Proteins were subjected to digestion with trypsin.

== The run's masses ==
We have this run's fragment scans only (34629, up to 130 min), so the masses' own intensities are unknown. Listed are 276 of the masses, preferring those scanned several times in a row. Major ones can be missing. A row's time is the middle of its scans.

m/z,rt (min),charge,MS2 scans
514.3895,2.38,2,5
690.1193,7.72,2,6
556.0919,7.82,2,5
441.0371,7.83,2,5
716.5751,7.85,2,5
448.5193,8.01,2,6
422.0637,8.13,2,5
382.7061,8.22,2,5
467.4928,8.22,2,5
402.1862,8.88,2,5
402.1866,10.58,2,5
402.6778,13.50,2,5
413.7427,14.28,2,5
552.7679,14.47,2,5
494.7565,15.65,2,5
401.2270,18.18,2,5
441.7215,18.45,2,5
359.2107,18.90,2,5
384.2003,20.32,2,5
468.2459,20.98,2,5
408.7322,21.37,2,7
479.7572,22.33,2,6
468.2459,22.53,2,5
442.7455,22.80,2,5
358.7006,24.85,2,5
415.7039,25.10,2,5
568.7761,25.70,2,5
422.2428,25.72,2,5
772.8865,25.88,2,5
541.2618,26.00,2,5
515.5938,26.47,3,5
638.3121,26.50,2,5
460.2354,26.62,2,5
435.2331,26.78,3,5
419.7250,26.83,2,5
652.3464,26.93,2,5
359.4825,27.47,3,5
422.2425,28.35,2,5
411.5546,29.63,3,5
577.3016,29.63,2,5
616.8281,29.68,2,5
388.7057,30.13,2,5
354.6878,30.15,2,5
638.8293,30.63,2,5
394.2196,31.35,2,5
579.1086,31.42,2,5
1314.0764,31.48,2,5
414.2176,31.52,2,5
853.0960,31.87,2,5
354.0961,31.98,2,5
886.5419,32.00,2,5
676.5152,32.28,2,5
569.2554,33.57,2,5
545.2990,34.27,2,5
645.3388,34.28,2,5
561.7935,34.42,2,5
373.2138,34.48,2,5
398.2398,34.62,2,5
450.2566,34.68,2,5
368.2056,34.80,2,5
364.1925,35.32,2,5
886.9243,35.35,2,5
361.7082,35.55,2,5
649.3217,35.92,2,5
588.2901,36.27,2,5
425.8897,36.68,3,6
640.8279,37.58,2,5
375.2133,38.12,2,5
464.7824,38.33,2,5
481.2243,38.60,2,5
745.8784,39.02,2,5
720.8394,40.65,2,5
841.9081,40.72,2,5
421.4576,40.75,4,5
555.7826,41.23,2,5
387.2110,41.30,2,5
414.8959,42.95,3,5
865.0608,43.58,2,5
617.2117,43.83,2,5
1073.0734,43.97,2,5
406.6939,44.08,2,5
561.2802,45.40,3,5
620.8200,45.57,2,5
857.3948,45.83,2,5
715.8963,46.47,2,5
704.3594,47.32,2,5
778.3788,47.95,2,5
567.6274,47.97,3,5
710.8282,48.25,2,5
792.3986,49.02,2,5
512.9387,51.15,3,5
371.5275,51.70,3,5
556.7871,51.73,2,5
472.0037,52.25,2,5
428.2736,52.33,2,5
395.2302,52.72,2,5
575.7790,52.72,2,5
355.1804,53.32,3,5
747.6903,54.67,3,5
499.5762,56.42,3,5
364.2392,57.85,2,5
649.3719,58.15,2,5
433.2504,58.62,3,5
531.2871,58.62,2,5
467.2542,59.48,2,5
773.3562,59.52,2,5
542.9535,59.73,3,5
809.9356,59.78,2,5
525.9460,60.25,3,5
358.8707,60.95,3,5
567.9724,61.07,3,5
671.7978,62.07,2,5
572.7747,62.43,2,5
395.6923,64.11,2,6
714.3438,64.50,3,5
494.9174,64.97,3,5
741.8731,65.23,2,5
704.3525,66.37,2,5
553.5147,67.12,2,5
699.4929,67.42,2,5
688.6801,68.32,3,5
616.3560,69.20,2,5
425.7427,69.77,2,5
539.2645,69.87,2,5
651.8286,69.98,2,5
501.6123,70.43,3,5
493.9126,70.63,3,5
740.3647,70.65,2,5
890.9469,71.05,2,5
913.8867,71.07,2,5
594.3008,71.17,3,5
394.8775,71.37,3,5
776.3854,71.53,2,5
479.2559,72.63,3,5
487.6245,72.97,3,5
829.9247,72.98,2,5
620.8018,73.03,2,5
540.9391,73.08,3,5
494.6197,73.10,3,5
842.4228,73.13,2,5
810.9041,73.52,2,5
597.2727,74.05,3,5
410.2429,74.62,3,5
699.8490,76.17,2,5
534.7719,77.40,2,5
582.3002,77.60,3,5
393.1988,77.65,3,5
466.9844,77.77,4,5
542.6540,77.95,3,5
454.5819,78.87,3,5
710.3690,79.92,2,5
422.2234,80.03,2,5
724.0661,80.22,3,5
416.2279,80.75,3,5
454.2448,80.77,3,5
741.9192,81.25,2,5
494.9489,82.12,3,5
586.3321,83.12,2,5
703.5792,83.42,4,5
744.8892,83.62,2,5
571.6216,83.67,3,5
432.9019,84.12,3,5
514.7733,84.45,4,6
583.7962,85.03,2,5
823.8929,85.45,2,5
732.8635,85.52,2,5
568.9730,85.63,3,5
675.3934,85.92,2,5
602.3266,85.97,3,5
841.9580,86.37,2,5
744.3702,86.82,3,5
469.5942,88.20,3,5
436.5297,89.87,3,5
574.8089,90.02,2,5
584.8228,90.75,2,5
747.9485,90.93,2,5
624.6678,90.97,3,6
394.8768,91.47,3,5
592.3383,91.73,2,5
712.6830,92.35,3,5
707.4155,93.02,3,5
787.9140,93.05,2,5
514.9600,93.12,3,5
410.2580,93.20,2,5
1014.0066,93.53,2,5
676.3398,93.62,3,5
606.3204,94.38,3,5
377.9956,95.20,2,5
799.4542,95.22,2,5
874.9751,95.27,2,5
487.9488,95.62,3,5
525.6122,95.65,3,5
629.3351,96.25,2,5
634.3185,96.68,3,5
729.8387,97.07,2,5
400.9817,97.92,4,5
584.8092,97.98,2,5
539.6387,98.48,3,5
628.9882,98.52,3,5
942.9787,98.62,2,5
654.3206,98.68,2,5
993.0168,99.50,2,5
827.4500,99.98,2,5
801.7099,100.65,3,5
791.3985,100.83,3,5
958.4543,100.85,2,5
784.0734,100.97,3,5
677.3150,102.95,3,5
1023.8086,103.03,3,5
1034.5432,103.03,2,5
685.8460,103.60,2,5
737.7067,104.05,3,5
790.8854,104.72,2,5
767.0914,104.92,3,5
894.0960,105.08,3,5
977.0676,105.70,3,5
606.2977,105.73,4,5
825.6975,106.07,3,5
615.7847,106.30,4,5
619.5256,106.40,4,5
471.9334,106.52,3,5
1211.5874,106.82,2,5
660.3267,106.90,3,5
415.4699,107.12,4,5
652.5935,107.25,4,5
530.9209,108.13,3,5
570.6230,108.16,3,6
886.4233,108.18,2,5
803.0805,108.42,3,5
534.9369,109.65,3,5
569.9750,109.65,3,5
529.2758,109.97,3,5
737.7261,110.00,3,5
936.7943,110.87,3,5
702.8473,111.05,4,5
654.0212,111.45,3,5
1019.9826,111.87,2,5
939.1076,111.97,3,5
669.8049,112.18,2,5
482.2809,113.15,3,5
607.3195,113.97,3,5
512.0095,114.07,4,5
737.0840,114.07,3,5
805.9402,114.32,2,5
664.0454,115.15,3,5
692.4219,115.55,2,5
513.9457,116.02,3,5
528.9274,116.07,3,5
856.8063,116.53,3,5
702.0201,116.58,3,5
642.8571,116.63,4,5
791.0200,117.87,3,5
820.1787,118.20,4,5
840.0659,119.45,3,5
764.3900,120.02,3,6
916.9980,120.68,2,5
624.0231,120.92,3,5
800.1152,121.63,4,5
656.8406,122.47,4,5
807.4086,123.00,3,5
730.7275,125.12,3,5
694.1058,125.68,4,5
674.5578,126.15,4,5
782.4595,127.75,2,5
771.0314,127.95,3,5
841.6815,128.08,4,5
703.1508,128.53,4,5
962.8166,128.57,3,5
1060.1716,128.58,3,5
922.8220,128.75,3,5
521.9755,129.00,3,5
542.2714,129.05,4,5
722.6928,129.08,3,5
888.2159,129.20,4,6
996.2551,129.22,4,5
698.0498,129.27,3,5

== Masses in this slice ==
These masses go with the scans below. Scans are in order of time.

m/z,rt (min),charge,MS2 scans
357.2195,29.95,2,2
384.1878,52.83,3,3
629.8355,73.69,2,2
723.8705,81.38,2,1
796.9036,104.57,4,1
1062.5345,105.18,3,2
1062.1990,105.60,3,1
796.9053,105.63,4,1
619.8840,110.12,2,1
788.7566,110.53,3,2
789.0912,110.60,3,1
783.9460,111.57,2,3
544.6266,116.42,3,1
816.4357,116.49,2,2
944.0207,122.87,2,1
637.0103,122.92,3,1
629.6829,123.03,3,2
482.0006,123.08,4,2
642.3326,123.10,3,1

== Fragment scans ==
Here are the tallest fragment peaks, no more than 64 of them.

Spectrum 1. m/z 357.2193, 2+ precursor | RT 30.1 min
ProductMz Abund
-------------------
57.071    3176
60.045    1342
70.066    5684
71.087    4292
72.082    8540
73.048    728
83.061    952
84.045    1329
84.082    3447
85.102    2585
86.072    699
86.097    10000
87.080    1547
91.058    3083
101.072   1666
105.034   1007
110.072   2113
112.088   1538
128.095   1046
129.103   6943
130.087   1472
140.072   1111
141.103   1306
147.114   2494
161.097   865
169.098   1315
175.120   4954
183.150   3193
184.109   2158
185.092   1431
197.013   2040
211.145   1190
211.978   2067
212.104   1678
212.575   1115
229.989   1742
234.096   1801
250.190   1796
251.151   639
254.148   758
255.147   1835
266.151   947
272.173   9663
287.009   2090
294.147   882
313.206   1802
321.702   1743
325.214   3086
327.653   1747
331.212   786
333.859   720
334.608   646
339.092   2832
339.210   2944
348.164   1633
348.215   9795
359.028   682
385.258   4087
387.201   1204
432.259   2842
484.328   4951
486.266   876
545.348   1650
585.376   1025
Fragment matches: 175.120 [y1], 331.212 [y3], 432.259 [y4], 545.348 [y5], 321.702 [y6^2], 169.098 [b2], 141.103 [a2], 348.215 [precursor-18^2], 70.066 [immonium P], 72.082 [immonium V], 86.097 [immonium L/I], 112.088 [immonium R-17]
Best candidate: APITVGR, probability 0.40 or PAIASVR, probability 0.40
Another sequence also explains some of the peaks.

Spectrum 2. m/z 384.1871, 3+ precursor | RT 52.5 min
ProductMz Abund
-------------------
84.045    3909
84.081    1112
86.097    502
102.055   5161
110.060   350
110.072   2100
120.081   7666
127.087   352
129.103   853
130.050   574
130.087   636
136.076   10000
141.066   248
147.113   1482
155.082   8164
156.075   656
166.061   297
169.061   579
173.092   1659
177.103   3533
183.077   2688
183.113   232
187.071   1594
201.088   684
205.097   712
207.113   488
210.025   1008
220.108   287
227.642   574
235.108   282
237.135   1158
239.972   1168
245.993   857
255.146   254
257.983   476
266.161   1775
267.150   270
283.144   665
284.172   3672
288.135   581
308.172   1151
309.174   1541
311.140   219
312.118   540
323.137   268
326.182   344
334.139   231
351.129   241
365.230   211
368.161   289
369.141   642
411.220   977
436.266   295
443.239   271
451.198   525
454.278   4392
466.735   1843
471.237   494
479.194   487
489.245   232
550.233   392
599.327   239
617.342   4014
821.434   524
Fragment matches: 147.113 [y1], 284.172 [y2], 454.278 [y4], 227.642 [y4^2], 617.342 [y5], 309.174 [y5^2], 821.434 [y7], 411.220 [y7^2], 201.088 [b2], 129.103 [y1-18], 130.087 [y1-17], 266.161 [y2-18], 365.230 [y3-18], 436.266 [y4-18], 466.735 [y8-18^2], 183.077 [b2-18], 312.118 [b3-18], 369.141 [b4-18], 102.055 [a1], 173.092 [a2], 169.061 [int EG-18], 177.103 [int GF-28], 187.071 [int EG], 205.097 [int GF], 207.113 [int YA-28], 235.108 [int YA], 237.135 [int VH], 283.144 [int FY-28], 308.172 [int AVH], 311.140 [int FY], 334.139 [int EGF], 368.161 [int GFY], 471.237 [int YAVH], 84.045 [immonium E-18], 84.081 [immonium K-17], 110.072 [immonium H], 120.081 [immonium F], 136.076 [immonium Y]
Best candidate: EAEGFYAVHK, probability 0.90

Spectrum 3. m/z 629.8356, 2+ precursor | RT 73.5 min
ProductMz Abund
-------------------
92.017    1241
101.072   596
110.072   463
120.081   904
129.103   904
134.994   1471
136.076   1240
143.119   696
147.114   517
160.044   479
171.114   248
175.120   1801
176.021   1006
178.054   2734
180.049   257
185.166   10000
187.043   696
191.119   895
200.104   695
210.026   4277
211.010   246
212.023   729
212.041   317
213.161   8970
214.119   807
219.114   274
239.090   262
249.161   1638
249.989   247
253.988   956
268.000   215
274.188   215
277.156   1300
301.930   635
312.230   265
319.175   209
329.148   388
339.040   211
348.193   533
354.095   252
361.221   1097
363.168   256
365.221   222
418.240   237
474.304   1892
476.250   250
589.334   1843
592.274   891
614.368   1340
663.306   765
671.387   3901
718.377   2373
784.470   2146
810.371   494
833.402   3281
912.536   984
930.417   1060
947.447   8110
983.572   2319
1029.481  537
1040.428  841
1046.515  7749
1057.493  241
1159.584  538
Fragment matches: 175.120 [y1], 274.188 [y2], 361.221 [y3], 474.304 [y4], 589.334 [y5], 718.377 [y6], 833.402 [y7], 947.447 [y8], 1046.515 [y9], 213.161 [b2], 312.230 [b3], 930.417 [y8-17], 1029.481 [y9-17], 185.166 [a2], 214.119 [int VN], 329.148 [int VND]
Best candidate: VLVNDEDLSVR, probability 0.99

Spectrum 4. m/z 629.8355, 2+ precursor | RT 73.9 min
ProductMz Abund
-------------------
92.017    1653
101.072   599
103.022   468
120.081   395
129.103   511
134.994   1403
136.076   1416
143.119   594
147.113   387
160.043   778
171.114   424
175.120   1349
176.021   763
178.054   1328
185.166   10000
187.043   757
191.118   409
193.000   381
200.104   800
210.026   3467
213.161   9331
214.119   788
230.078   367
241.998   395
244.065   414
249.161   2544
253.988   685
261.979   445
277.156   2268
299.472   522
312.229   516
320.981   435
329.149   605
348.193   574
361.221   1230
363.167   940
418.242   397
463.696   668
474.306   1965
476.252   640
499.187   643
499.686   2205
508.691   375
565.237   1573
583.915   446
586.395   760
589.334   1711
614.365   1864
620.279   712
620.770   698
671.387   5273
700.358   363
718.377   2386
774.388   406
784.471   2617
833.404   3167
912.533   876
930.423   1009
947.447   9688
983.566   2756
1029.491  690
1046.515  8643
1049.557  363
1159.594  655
The same precursor as scan 3 and at about the same time. Shared peaks include that scan's y1, y3, y4, y5, y6, y7, y8 and y9.
Fragment matches: 175.120 [y1], 361.221 [y3], 474.306 [y4], 589.334 [y5], 718.377 [y6], 833.404 [y7], 947.447 [y8], 1046.515 [y9], 1159.594 [y10], 213.161 [b2], 312.229 [b3], 930.423 [y8-17], 1029.491 [y9-17], 185.166 [a2], 214.119 [int VN], 230.078 [int ND], 329.149 [int VND]
Best candidate: VLVNDEDLSVR, probability 0.99

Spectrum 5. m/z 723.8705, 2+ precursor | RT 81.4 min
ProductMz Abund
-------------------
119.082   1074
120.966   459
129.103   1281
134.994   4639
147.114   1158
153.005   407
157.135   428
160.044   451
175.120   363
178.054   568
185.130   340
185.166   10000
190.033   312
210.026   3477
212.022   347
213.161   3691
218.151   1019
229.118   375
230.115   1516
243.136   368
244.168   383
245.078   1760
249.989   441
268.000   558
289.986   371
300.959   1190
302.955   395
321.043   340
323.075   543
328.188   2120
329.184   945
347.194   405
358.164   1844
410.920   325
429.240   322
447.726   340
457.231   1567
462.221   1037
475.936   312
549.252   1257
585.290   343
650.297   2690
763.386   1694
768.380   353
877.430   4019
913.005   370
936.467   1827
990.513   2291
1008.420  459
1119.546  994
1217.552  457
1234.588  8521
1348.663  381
Fragment matches: 147.114 [y1], 218.151 [y2], 347.194 [y3], 462.221 [y4], 549.252 [y5], 650.297 [y6], 763.386 [y7], 877.430 [y8], 990.513 [y9], 1234.588 [y11], 213.161 [b2], 328.188 [b3], 457.231 [b4], 129.103 [y1-18], 329.184 [y3-18], 1217.552 [y11-17], 185.166 [a2], 229.118 [int ID], 243.136 [int EL], 245.078 [int DE], 358.164 [int IDE]
Best candidate: VIDELNLTSDEAK, probability 0.99

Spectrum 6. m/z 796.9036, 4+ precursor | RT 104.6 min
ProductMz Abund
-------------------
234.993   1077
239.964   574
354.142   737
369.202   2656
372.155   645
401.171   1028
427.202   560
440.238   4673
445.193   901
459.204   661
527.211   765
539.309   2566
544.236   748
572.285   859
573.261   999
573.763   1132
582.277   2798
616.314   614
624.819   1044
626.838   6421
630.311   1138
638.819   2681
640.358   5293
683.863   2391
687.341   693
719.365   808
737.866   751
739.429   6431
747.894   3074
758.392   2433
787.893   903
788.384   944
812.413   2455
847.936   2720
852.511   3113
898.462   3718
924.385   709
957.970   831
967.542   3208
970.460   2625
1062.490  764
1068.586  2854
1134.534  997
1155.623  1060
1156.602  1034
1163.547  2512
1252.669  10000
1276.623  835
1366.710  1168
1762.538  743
Fragment matches: 369.202 [y3], 440.238 [y4], 539.309 [y5], 640.358 [y6], 739.429 [y7], 852.511 [y8], 967.542 [y9], 1068.586 [y10], 1155.623 [y11], 1252.669 [y12], 626.838 [y12^2], 1366.710 [y13], 683.863 [y13^2], 747.894 [y15^2], 812.413 [y16^2], 847.936 [y17^2], 898.462 [y18^2], 445.193 [b4], 573.261 [b5], 1163.547 [b10], 582.277 [b10^2], 1276.623 [b11], 638.819 [b11^2], 573.763 [b10-17^2], 630.311 [b11-17^2], 957.970 [b18-18^2], 372.155 [int EGAN], 401.171 [int PSTD]
Best candidate: LTDDQGKQYNLLTAEGANPSTDIVTVAGHR, probability 0.99

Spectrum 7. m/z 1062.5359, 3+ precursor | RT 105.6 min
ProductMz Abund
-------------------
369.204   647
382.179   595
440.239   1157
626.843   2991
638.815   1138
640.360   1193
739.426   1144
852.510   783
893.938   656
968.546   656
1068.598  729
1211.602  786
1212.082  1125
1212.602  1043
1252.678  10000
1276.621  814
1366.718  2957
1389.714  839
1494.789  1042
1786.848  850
Fragment matches: 369.204 [y3], 440.239 [y4], 640.360 [y6], 739.426 [y7], 852.510 [y8], 1068.598 [y10], 1252.678 [y12], 626.843 [y12^2], 1366.718 [y13], 1494.789 [y15], 1276.621 [b11], 638.815 [b11^2], 1389.714 [b12]
Best candidate: LTDDQGKQYNLLTAEGANPSTDIVTVAGHR isolated at M+1, probability 0.90

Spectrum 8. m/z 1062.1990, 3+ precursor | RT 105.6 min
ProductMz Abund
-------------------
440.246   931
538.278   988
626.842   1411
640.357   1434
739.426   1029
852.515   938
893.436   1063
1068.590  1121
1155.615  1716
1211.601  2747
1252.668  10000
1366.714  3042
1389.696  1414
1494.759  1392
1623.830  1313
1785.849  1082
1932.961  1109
The same neutral mass as scan 6, at another charge. Recurring here: that scan's y6, y7, y8, y10, y11, y12, y12^2 and y13.
Fragment matches: 440.246 [y4], 640.357 [y6], 739.426 [y7], 852.515 [y8], 1068.590 [y10], 1155.615 [y11], 1252.668 [y12], 626.842 [y12^2], 1366.714 [y13], 1494.759 [y15], 1623.830 [y16], 1389.696 [b12], 1932.961 [b18]
Best candidate: LTDDQGKQYNLLTAEGANPSTDIVTVAGHR, probability 0.90

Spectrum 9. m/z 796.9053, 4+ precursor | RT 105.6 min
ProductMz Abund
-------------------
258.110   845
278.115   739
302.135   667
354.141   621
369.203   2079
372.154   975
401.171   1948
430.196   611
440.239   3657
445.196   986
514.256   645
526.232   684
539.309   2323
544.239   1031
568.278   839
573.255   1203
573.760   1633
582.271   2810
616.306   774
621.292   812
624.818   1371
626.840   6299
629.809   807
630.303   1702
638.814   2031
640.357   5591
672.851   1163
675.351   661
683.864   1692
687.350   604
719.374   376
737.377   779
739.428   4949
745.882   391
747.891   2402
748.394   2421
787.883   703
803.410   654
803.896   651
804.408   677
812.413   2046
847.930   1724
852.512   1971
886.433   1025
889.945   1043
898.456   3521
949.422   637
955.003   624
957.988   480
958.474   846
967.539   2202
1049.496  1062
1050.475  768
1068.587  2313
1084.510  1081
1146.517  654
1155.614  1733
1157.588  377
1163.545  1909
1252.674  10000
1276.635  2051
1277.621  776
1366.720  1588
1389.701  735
The same precursor as scan 6. The peaks in common include that scan's y12, y12^2, y13, y13^2, y15^2, y16^2, y17^2 and y18^2.
Fragment matches: 369.203 [y3], 440.239 [y4], 539.309 [y5], 640.357 [y6], 739.428 [y7], 852.512 [y8], 967.539 [y9], 1068.587 [y10], 1155.614 [y11], 1252.674 [y12], 626.840 [y12^2], 1366.720 [y13], 683.864 [y13^2], 719.374 [y14^2], 747.891 [y15^2], 812.413 [y16^2], 847.930 [y17^2], 898.456 [y18^2], 955.003 [y19^2], 445.196 [b4], 573.255 [b5], 886.433 [b8], 1049.496 [b9], 1163.545 [b10], 582.271 [b10^2], 1276.635 [b11], 638.814 [b11^2], 1389.701 [b12], 745.882 [b13^2], 675.351 [y13-17^2], 803.410 [y16-18^2], 803.896 [y16-17^2], 889.945 [y18-17^2], 1146.517 [b10-17], 573.760 [b10-17^2], 629.809 [b11-18^2], 630.303 [b11-17^2], 737.377 [b13-17^2], 258.110 [int AEG], 278.115 [int YN], 302.135 [int TAE], 372.154 [int EGAN], 401.171 [int PSTD], 514.256 [int PSTDI], 748.394 [y15^2 13C]
Best candidate: LTDDQGKQYNLLTAEGANPSTDIVTVAGHR, probability 0.99

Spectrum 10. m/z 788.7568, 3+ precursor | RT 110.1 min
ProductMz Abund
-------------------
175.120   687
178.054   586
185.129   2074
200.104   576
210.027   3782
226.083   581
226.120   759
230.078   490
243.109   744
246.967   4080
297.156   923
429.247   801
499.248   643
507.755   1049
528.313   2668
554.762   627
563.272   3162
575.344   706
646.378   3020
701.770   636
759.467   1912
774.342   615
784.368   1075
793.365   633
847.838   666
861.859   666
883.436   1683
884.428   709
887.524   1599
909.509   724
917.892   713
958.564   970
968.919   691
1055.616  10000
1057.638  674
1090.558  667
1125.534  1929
Fragment matches: 575.344 [y5], 646.378 [y6], 759.467 [y7], 887.524 [y8], 958.564 [y9], 1055.616 [y10], 528.313 [y10^2], 185.129 [b2], 200.104 [int AQ], 226.120 [int PQ], 243.109 [int NQ], 297.156 [int APQ], 784.368 [int PQKDWE]
Best candidate: LAPQKDWEVNQPAQLASVLEK, probability 0.90

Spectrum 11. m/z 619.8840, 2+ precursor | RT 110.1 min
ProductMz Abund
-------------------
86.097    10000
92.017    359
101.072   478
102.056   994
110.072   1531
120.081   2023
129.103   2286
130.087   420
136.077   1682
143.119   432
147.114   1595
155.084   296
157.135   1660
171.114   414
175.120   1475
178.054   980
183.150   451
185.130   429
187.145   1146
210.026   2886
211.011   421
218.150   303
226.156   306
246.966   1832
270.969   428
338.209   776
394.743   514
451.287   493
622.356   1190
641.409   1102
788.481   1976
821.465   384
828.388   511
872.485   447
Fragment matches: 147.114 [y1], 218.150 [y2], 641.409 [y6], 788.481 [y7], 394.743 [y7^2], 338.209 [b3], 451.287 [b4], 129.103 [y1-18], 130.087 [y1-17], 157.135 [int IA-28], 185.130 [int IA], 86.097 [immonium L/I], 101.072 [immonium Q], 120.081 [immonium F]
Best candidate: [-17.0265]-QLLLFGRPIAK, probability 0.70

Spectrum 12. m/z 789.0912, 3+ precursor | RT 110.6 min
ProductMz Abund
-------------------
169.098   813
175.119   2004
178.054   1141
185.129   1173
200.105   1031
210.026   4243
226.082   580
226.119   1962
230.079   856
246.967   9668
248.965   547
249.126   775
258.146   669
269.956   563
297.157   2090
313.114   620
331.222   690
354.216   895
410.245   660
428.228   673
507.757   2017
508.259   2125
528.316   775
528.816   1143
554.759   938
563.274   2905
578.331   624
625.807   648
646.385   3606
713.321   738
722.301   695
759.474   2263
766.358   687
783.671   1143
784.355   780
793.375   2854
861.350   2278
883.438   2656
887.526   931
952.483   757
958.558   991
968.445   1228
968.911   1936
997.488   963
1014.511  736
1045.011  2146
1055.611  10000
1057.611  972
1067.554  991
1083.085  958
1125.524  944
Fragment matches: 646.385 [y6], 759.474 [y7], 887.526 [y8], 958.558 [y9], 1055.611 [y10], 528.316 [y10^2], 185.129 [b2], 410.245 [b4], 1067.554 [b9], 258.146 [y2-18], 297.157 [int APQ], 354.216 [int PQK], 528.816 [y10^2 13C]
Best candidate: LAPQKDWEVNQPAQLASVLEK isolated at M+1, probability 0.90

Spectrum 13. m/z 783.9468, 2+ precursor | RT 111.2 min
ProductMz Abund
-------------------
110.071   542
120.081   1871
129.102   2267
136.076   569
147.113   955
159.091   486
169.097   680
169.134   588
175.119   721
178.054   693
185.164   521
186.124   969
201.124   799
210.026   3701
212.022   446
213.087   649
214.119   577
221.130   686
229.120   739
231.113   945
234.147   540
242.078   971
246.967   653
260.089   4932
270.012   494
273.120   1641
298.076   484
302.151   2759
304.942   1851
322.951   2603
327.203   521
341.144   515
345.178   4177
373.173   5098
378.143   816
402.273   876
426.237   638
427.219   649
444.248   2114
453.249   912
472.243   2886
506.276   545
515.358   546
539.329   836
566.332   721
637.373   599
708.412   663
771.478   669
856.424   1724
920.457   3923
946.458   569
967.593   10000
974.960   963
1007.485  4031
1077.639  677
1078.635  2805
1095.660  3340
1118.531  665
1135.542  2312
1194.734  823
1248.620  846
Fragment matches: 147.113 [y1], 402.273 [y4], 515.358 [y5], 771.478 [y8], 967.593 [y10], 1095.660 [y11], 1194.734 [y12], 260.089 [b3], 373.173 [b4], 472.243 [b5], 129.102 [y1-18], 1078.635 [y11-17], 242.078 [b3-18], 345.178 [a4], 444.248 [a5], 327.203 [int AAIA], 453.249 [int PVNAA], 566.332 [int PVNAAI]
Best candidate: GSDLVQPVNAAIAALK, probability 0.99

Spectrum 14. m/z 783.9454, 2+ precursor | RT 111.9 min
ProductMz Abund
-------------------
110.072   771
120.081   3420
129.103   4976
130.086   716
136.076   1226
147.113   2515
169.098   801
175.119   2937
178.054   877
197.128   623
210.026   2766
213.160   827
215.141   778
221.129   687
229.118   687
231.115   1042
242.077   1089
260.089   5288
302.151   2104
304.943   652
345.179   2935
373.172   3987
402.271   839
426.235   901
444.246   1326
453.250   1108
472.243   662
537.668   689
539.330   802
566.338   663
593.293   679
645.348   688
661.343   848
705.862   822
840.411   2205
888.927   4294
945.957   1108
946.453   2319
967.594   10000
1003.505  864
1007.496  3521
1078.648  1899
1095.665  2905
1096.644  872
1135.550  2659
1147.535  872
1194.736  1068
The same precursor as scan 13. Shared peaks include scan 13's b3, b4, b5, y1, y4, y10, y11 and y12.
Fragment matches: 147.113 [y1], 402.271 [y4], 967.594 [y10], 1095.665 [y11], 1194.736 [y12], 260.089 [b3], 373.172 [b4], 472.243 [b5], 129.103 [y1-18], 130.086 [y1-17], 242.077 [b3-18], 345.179 [a4], 444.246 [a5], 453.250 [int PVNAA]
Best candidate: GSDLVQPVNAAIAALK, probability 0.90

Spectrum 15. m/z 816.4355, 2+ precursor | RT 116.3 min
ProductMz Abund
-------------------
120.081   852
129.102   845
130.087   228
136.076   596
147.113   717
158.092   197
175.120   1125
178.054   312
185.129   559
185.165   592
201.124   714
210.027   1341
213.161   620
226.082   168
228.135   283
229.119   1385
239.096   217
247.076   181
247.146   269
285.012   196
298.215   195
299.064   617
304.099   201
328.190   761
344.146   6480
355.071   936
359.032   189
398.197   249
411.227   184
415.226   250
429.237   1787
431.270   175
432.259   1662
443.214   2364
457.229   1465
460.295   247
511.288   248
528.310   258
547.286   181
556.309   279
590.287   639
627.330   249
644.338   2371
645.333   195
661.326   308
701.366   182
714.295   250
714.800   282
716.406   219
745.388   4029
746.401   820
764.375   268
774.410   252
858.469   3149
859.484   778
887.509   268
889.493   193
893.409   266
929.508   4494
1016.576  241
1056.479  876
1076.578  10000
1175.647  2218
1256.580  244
Fragment matches: 175.120 [y1], 432.259 [y4], 547.286 [y5], 644.338 [y6], 745.388 [y7], 858.469 [y8], 929.508 [y9], 1076.578 [y10], 1175.647 [y11], 229.119 [b2], 344.146 [b3], 457.229 [b4], 774.410 [b7], 158.092 [y1-17], 201.124 [a2], 429.237 [a4], 185.129 [int AI], 185.165 [int LV-28], 213.161 [int LV], 247.146 [int VF], 328.190 [int DLV], 431.270 [int LVFA], 443.214 [int DDLV], 120.081 [immonium F]
Best candidate: IDDLVFAITPDASVR, probability 0.99

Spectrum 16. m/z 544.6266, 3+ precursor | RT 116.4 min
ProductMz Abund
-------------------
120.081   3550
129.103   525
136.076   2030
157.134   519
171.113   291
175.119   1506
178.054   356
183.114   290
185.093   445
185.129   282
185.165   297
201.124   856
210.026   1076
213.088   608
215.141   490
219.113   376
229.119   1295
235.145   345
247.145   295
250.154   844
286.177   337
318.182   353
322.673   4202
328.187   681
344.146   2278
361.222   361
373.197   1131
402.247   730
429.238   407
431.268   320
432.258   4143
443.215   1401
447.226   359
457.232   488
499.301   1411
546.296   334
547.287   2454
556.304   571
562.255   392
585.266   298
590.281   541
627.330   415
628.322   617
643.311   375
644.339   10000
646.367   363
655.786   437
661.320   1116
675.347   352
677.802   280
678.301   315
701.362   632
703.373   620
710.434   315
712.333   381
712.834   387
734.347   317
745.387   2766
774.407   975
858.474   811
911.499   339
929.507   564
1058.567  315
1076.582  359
Same neutral mass as scan 15, at another charge and at about the same time. Recurring here: scan 15's y1, y4, y5, y6, y7, y8, y9 and y10.
Fragment matches: 175.119 [y1], 361.222 [y3], 432.258 [y4], 547.287 [y5], 644.339 [y6], 322.673 [y6^2], 745.387 [y7], 373.197 [y7^2], 858.474 [y8], 929.507 [y9], 1076.582 [y10], 229.119 [b2], 344.146 [b3], 457.232 [b4], 556.304 [b5], 703.373 [b6], 774.407 [b7], 911.499 [y9-18], 1058.567 [y10-18], 201.124 [a2], 429.238 [a4], 157.134 [int AI-28], 185.093 [int PD-28], 185.129 [int AI], 213.088 [int PD], 215.141 [int IT], 219.113 [int FA], 247.145 [int VF], 286.177 [int AIT], 318.182 [int VFA], 328.187 [int DLV], 431.268 [int LVFA], 443.215 [int DDLV], 120.081 [immonium F]
Best candidate: IDDLVFAITPDASVR, probability 0.99

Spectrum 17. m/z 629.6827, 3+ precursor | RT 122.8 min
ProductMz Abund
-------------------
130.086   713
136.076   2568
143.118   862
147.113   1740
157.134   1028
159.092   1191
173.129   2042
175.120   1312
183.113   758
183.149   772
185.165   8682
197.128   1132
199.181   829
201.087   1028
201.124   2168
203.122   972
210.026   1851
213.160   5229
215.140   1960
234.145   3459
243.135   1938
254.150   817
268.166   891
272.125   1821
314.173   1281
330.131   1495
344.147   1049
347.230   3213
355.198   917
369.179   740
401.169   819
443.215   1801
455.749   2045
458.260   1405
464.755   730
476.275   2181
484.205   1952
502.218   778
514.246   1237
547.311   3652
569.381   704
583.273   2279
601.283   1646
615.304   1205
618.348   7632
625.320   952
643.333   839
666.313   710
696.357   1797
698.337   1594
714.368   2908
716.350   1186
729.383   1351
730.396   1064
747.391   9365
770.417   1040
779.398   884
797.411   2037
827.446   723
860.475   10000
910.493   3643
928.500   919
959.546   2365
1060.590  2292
Fragment matches: 147.113 [y1], 234.145 [y2], 347.230 [y3], 476.275 [y4], 547.311 [y5], 618.348 [y6], 747.391 [y7], 860.475 [y8], 959.546 [y9], 1060.590 [y10], 213.160 [b2], 443.215 [b4], 643.333 [b6], 714.368 [b7], 827.446 [b8], 928.500 [b9], 130.086 [y1-17], 458.260 [y4-18], 729.383 [y7-18], 625.320 [b6-18], 696.357 [b7-18], 910.493 [b9-18], 185.165 [a2], 173.129 [int LS-28], 183.113 [int LS-18], 197.128 [int LT-18], 201.087 [int EA], 201.124 [int LS], 215.140 [int LT], 243.135 [int LE], 272.125 [int EAA], 314.173 [int LEA], 330.131 [int VDD], 344.147 [int DDL], 401.169 [int EAAE]
Best candidate: IVDDLSALTVLEAAELSK, probability 0.99

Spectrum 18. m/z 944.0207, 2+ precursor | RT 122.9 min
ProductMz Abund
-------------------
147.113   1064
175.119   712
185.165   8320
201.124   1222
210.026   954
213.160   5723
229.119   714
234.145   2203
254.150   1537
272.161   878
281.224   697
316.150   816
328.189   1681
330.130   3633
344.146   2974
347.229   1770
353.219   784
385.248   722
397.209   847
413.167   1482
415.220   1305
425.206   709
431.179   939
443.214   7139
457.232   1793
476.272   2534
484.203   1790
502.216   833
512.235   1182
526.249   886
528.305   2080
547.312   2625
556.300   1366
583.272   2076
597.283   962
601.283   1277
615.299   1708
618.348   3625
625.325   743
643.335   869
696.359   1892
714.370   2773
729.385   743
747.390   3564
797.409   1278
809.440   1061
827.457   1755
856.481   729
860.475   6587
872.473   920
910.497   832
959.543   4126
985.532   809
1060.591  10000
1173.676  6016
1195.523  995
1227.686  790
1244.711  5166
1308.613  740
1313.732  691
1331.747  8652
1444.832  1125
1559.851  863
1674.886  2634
Same neutral mass as scan 17, in a different charge state and at about the same time. Recurring here: scan 17's y3, y4, y5, y6, y7, y8, y9 and y10.
Fragment matches: 147.113 [y1], 234.145 [y2], 347.229 [y3], 476.272 [y4], 547.312 [y5], 618.348 [y6], 747.390 [y7], 860.475 [y8], 959.543 [y9], 1060.591 [y10], 1173.676 [y11], 1244.711 [y12], 1331.747 [y13], 1444.832 [y14], 1559.851 [y15], 1674.886 [y16], 213.160 [b2], 328.189 [b3], 443.214 [b4], 556.300 [b5], 643.335 [b6], 714.370 [b7], 827.457 [b8], 729.385 [y7-18], 1227.686 [y12-17], 1313.732 [y13-18], 425.206 [b4-18], 625.325 [b6-18], 696.359 [b7-18], 809.440 [b8-18], 910.497 [b9-18], 185.165 [a2], 415.220 [a4], 528.305 [a5], 201.124 [int LS], 229.119 [int DL], 254.150 [int LSA-18], 272.161 [int LSA], 316.150 [int DLS], 330.130 [int VDD], 344.146 [int DDL], 385.248 [int LSAL], 431.179 [int DDLS]
Best candidate: IVDDLSALTVLEAAELSK, probability 0.99

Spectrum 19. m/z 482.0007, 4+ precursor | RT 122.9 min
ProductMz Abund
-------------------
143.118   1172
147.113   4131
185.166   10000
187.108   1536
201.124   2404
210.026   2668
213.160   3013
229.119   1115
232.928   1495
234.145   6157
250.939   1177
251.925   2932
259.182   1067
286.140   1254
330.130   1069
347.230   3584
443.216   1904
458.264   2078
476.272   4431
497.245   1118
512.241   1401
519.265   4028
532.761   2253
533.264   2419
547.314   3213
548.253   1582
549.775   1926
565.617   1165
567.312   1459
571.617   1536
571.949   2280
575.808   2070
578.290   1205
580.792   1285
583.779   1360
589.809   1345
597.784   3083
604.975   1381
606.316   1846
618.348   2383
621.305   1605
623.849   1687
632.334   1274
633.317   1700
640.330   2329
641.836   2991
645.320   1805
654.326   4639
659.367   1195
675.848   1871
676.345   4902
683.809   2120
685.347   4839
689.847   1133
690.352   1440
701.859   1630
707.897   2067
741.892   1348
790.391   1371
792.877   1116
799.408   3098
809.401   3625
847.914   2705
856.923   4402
Compared with scan 18, the neutral mass is about 37.95 Da heavier. Recurring here: scan 18's b2, b4, y1, y2, y3, y4, y5 and y6.
Fragment matches: 147.113 [y1], 234.145 [y2], 347.230 [y3], 476.272 [y4], 547.314 [y5], 618.348 [y6], 549.775 [y10^2], 606.316 [y11^2], 641.836 [y12^2], 685.347 [y13^2], 741.892 [y14^2], 799.408 [y15^2], 856.923 [y16^2], 213.160 [b2], 443.216 [b4], 458.264 [y4-18], 633.317 [y12-17^2], 676.345 [y13-18^2], 847.914 [y16-18^2], 185.166 [a2], 201.124 [int LS], 229.119 [int DL], 330.130 [int VDD]
Best candidate: IVDDLSALTVLEAAELSK, carrying a calcium ion in place of two protons (+37.947 Da) at an undetermined site, probability 0.90

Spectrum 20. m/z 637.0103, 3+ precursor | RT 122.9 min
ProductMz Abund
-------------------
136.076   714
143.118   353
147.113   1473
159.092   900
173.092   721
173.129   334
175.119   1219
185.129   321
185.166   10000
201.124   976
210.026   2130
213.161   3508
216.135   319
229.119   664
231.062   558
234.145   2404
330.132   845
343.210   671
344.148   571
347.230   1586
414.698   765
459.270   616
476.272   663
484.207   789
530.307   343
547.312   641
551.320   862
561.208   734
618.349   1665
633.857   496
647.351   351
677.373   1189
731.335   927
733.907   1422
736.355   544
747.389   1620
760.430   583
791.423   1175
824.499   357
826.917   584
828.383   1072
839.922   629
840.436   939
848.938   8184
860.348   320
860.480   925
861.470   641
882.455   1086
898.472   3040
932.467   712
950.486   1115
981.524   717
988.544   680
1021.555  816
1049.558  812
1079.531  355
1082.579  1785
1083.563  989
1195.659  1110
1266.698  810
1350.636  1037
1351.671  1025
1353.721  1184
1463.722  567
Fragment matches: nothing assigned
Best candidate: not identified

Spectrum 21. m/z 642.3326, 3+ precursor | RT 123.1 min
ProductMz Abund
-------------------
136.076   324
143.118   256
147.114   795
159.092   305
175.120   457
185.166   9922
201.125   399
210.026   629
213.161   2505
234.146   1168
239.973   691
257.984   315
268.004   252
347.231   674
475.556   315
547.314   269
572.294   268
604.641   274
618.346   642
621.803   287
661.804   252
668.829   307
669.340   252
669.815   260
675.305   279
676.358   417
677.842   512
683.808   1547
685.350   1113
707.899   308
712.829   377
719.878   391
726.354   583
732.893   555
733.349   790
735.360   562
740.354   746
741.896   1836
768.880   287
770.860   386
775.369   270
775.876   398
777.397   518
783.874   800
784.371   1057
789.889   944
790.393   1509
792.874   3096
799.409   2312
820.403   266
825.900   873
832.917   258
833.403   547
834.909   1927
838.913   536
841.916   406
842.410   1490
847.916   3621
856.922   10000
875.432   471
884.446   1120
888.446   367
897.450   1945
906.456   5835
The same neutral mass as scan 19, at another charge and at about the same time. The peaks in common include that scan's y2, y3, y5, y6, y13^2, y14^2, y15^2 and y16^2.
Fragment matches: 147.114 [y1], 234.146 [y2], 347.231 [y3], 547.314 [y5], 618.346 [y6], 685.350 [y13^2], 741.896 [y14^2], 799.409 [y15^2], 856.922 [y16^2], 906.456 [y17^2], 604.641 [y17^3], 213.161 [b2], 732.893 [y14-18^2], 847.916 [y16-18^2], 897.450 [y17-18^2], 185.166 [a2], 201.125 [int LS]
Best candidate: IVDDLSALTVLEAAELSK with a calcium ion in place of two protons (+37.947 Da); the site is not settled, probability 0.90

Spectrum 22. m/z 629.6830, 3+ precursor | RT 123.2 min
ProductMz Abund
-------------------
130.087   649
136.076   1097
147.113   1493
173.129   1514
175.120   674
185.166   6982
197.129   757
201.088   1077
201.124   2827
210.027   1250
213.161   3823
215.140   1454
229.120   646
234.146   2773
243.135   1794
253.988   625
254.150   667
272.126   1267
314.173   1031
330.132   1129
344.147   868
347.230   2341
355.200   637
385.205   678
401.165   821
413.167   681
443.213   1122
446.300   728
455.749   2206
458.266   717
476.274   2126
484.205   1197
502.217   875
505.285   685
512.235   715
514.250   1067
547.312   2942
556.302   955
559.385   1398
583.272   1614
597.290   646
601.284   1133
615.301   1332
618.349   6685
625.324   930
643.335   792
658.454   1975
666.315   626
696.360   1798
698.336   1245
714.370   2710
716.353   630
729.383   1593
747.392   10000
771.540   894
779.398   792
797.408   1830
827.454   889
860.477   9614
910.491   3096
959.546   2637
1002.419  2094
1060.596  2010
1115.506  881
The same neutral mass as scan 18, at another charge and at about the same time. The peaks in common include that scan's y3, y4, y5, y6, y7, y8, y9 and y10.
Fragment matches: 147.113 [y1], 234.146 [y2], 347.230 [y3], 476.274 [y4], 547.312 [y5], 618.349 [y6], 747.392 [y7], 860.477 [y8], 959.546 [y9], 1060.596 [y10], 213.161 [b2], 443.213 [b4], 556.302 [b5], 643.335 [b6], 714.370 [b7], 827.454 [b8], 130.087 [y1-17], 458.266 [y4-18], 729.383 [y7-18], 625.324 [b6-18], 696.360 [b7-18], 910.491 [b9-18], 185.166 [a2], 173.129 [int LS-28], 197.129 [int LT-18], 201.088 [int EA], 201.124 [int LS], 215.140 [int LT], 229.120 [int DL], 243.135 [int LE], 272.126 [int EAA], 314.173 [int LEA], 330.132 [int VDD], 344.147 [int DDL]
Best candidate: IVDDLSALTVLEAAELSK, probability 0.99

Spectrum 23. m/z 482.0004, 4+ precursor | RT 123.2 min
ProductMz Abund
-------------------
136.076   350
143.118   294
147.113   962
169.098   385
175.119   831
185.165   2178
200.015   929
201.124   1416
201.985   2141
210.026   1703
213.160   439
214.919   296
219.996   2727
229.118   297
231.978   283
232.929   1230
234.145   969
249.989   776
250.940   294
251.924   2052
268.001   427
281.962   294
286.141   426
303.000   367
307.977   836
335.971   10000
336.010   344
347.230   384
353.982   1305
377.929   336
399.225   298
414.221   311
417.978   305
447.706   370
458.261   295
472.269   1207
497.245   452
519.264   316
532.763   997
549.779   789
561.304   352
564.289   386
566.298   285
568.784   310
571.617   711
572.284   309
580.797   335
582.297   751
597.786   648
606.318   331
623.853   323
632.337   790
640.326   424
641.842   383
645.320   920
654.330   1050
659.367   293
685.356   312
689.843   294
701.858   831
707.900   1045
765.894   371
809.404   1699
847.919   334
Fragment matches: 147.113 [y1], 234.145 [y2], 347.230 [y3], 549.779 [y10^2], 606.318 [y11^2], 641.842 [y12^2], 685.356 [y13^2], 213.160 [b2], 458.261 [y4-18], 847.919 [y16-18^2], 185.165 [a2]
Best candidate: IVDDLSALTVLEAAELSK, carrying a calcium ion in place of two protons (+37.947 Da) at an undetermined site, probability 0.40

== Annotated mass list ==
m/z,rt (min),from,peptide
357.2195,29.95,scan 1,APITVGR (only a guess)
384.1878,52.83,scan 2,EAEGFYAVHK
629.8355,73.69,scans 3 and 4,VLVNDEDLSVR
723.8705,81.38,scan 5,VIDELNLTSDEAK
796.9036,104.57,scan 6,LTDDQGKQYNLLTAEGANPSTDIVTVAGHR
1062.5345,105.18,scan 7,LTDDQGKQYNLLTAEGANPSTDIVTVAGHR isolated at M+1
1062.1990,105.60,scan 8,LTDDQGKQYNLLTAEGANPSTDIVTVAGHR
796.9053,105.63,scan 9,LTDDQGKQYNLLTAEGANPSTDIVTVAGHR
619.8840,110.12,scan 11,[-17.0265]-QLLLFGRPIAK (uncertain)
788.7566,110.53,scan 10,LAPQKDWEVNQPAQLASVLEK
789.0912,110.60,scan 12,LAPQKDWEVNQPAQLASVLEK isolated at M+1
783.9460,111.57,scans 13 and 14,GSDLVQPVNAAIAALK
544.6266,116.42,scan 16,IDDLVFAITPDASVR
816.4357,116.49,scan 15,IDDLVFAITPDASVR
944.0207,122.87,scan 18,IVDDLSALTVLEAAELSK
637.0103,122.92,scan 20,unlabelled
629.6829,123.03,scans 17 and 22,IVDDLSALTVLEAAELSK
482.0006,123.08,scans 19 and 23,IVDDLSALTVLEAAELSK with a calcium ion in place of two protons (+37.947 Da); the site is not settled
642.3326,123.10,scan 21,"IVDDLSALTVLEAAELSK plus a calcium ion in place of two protons (+37.947 Da), site not determined"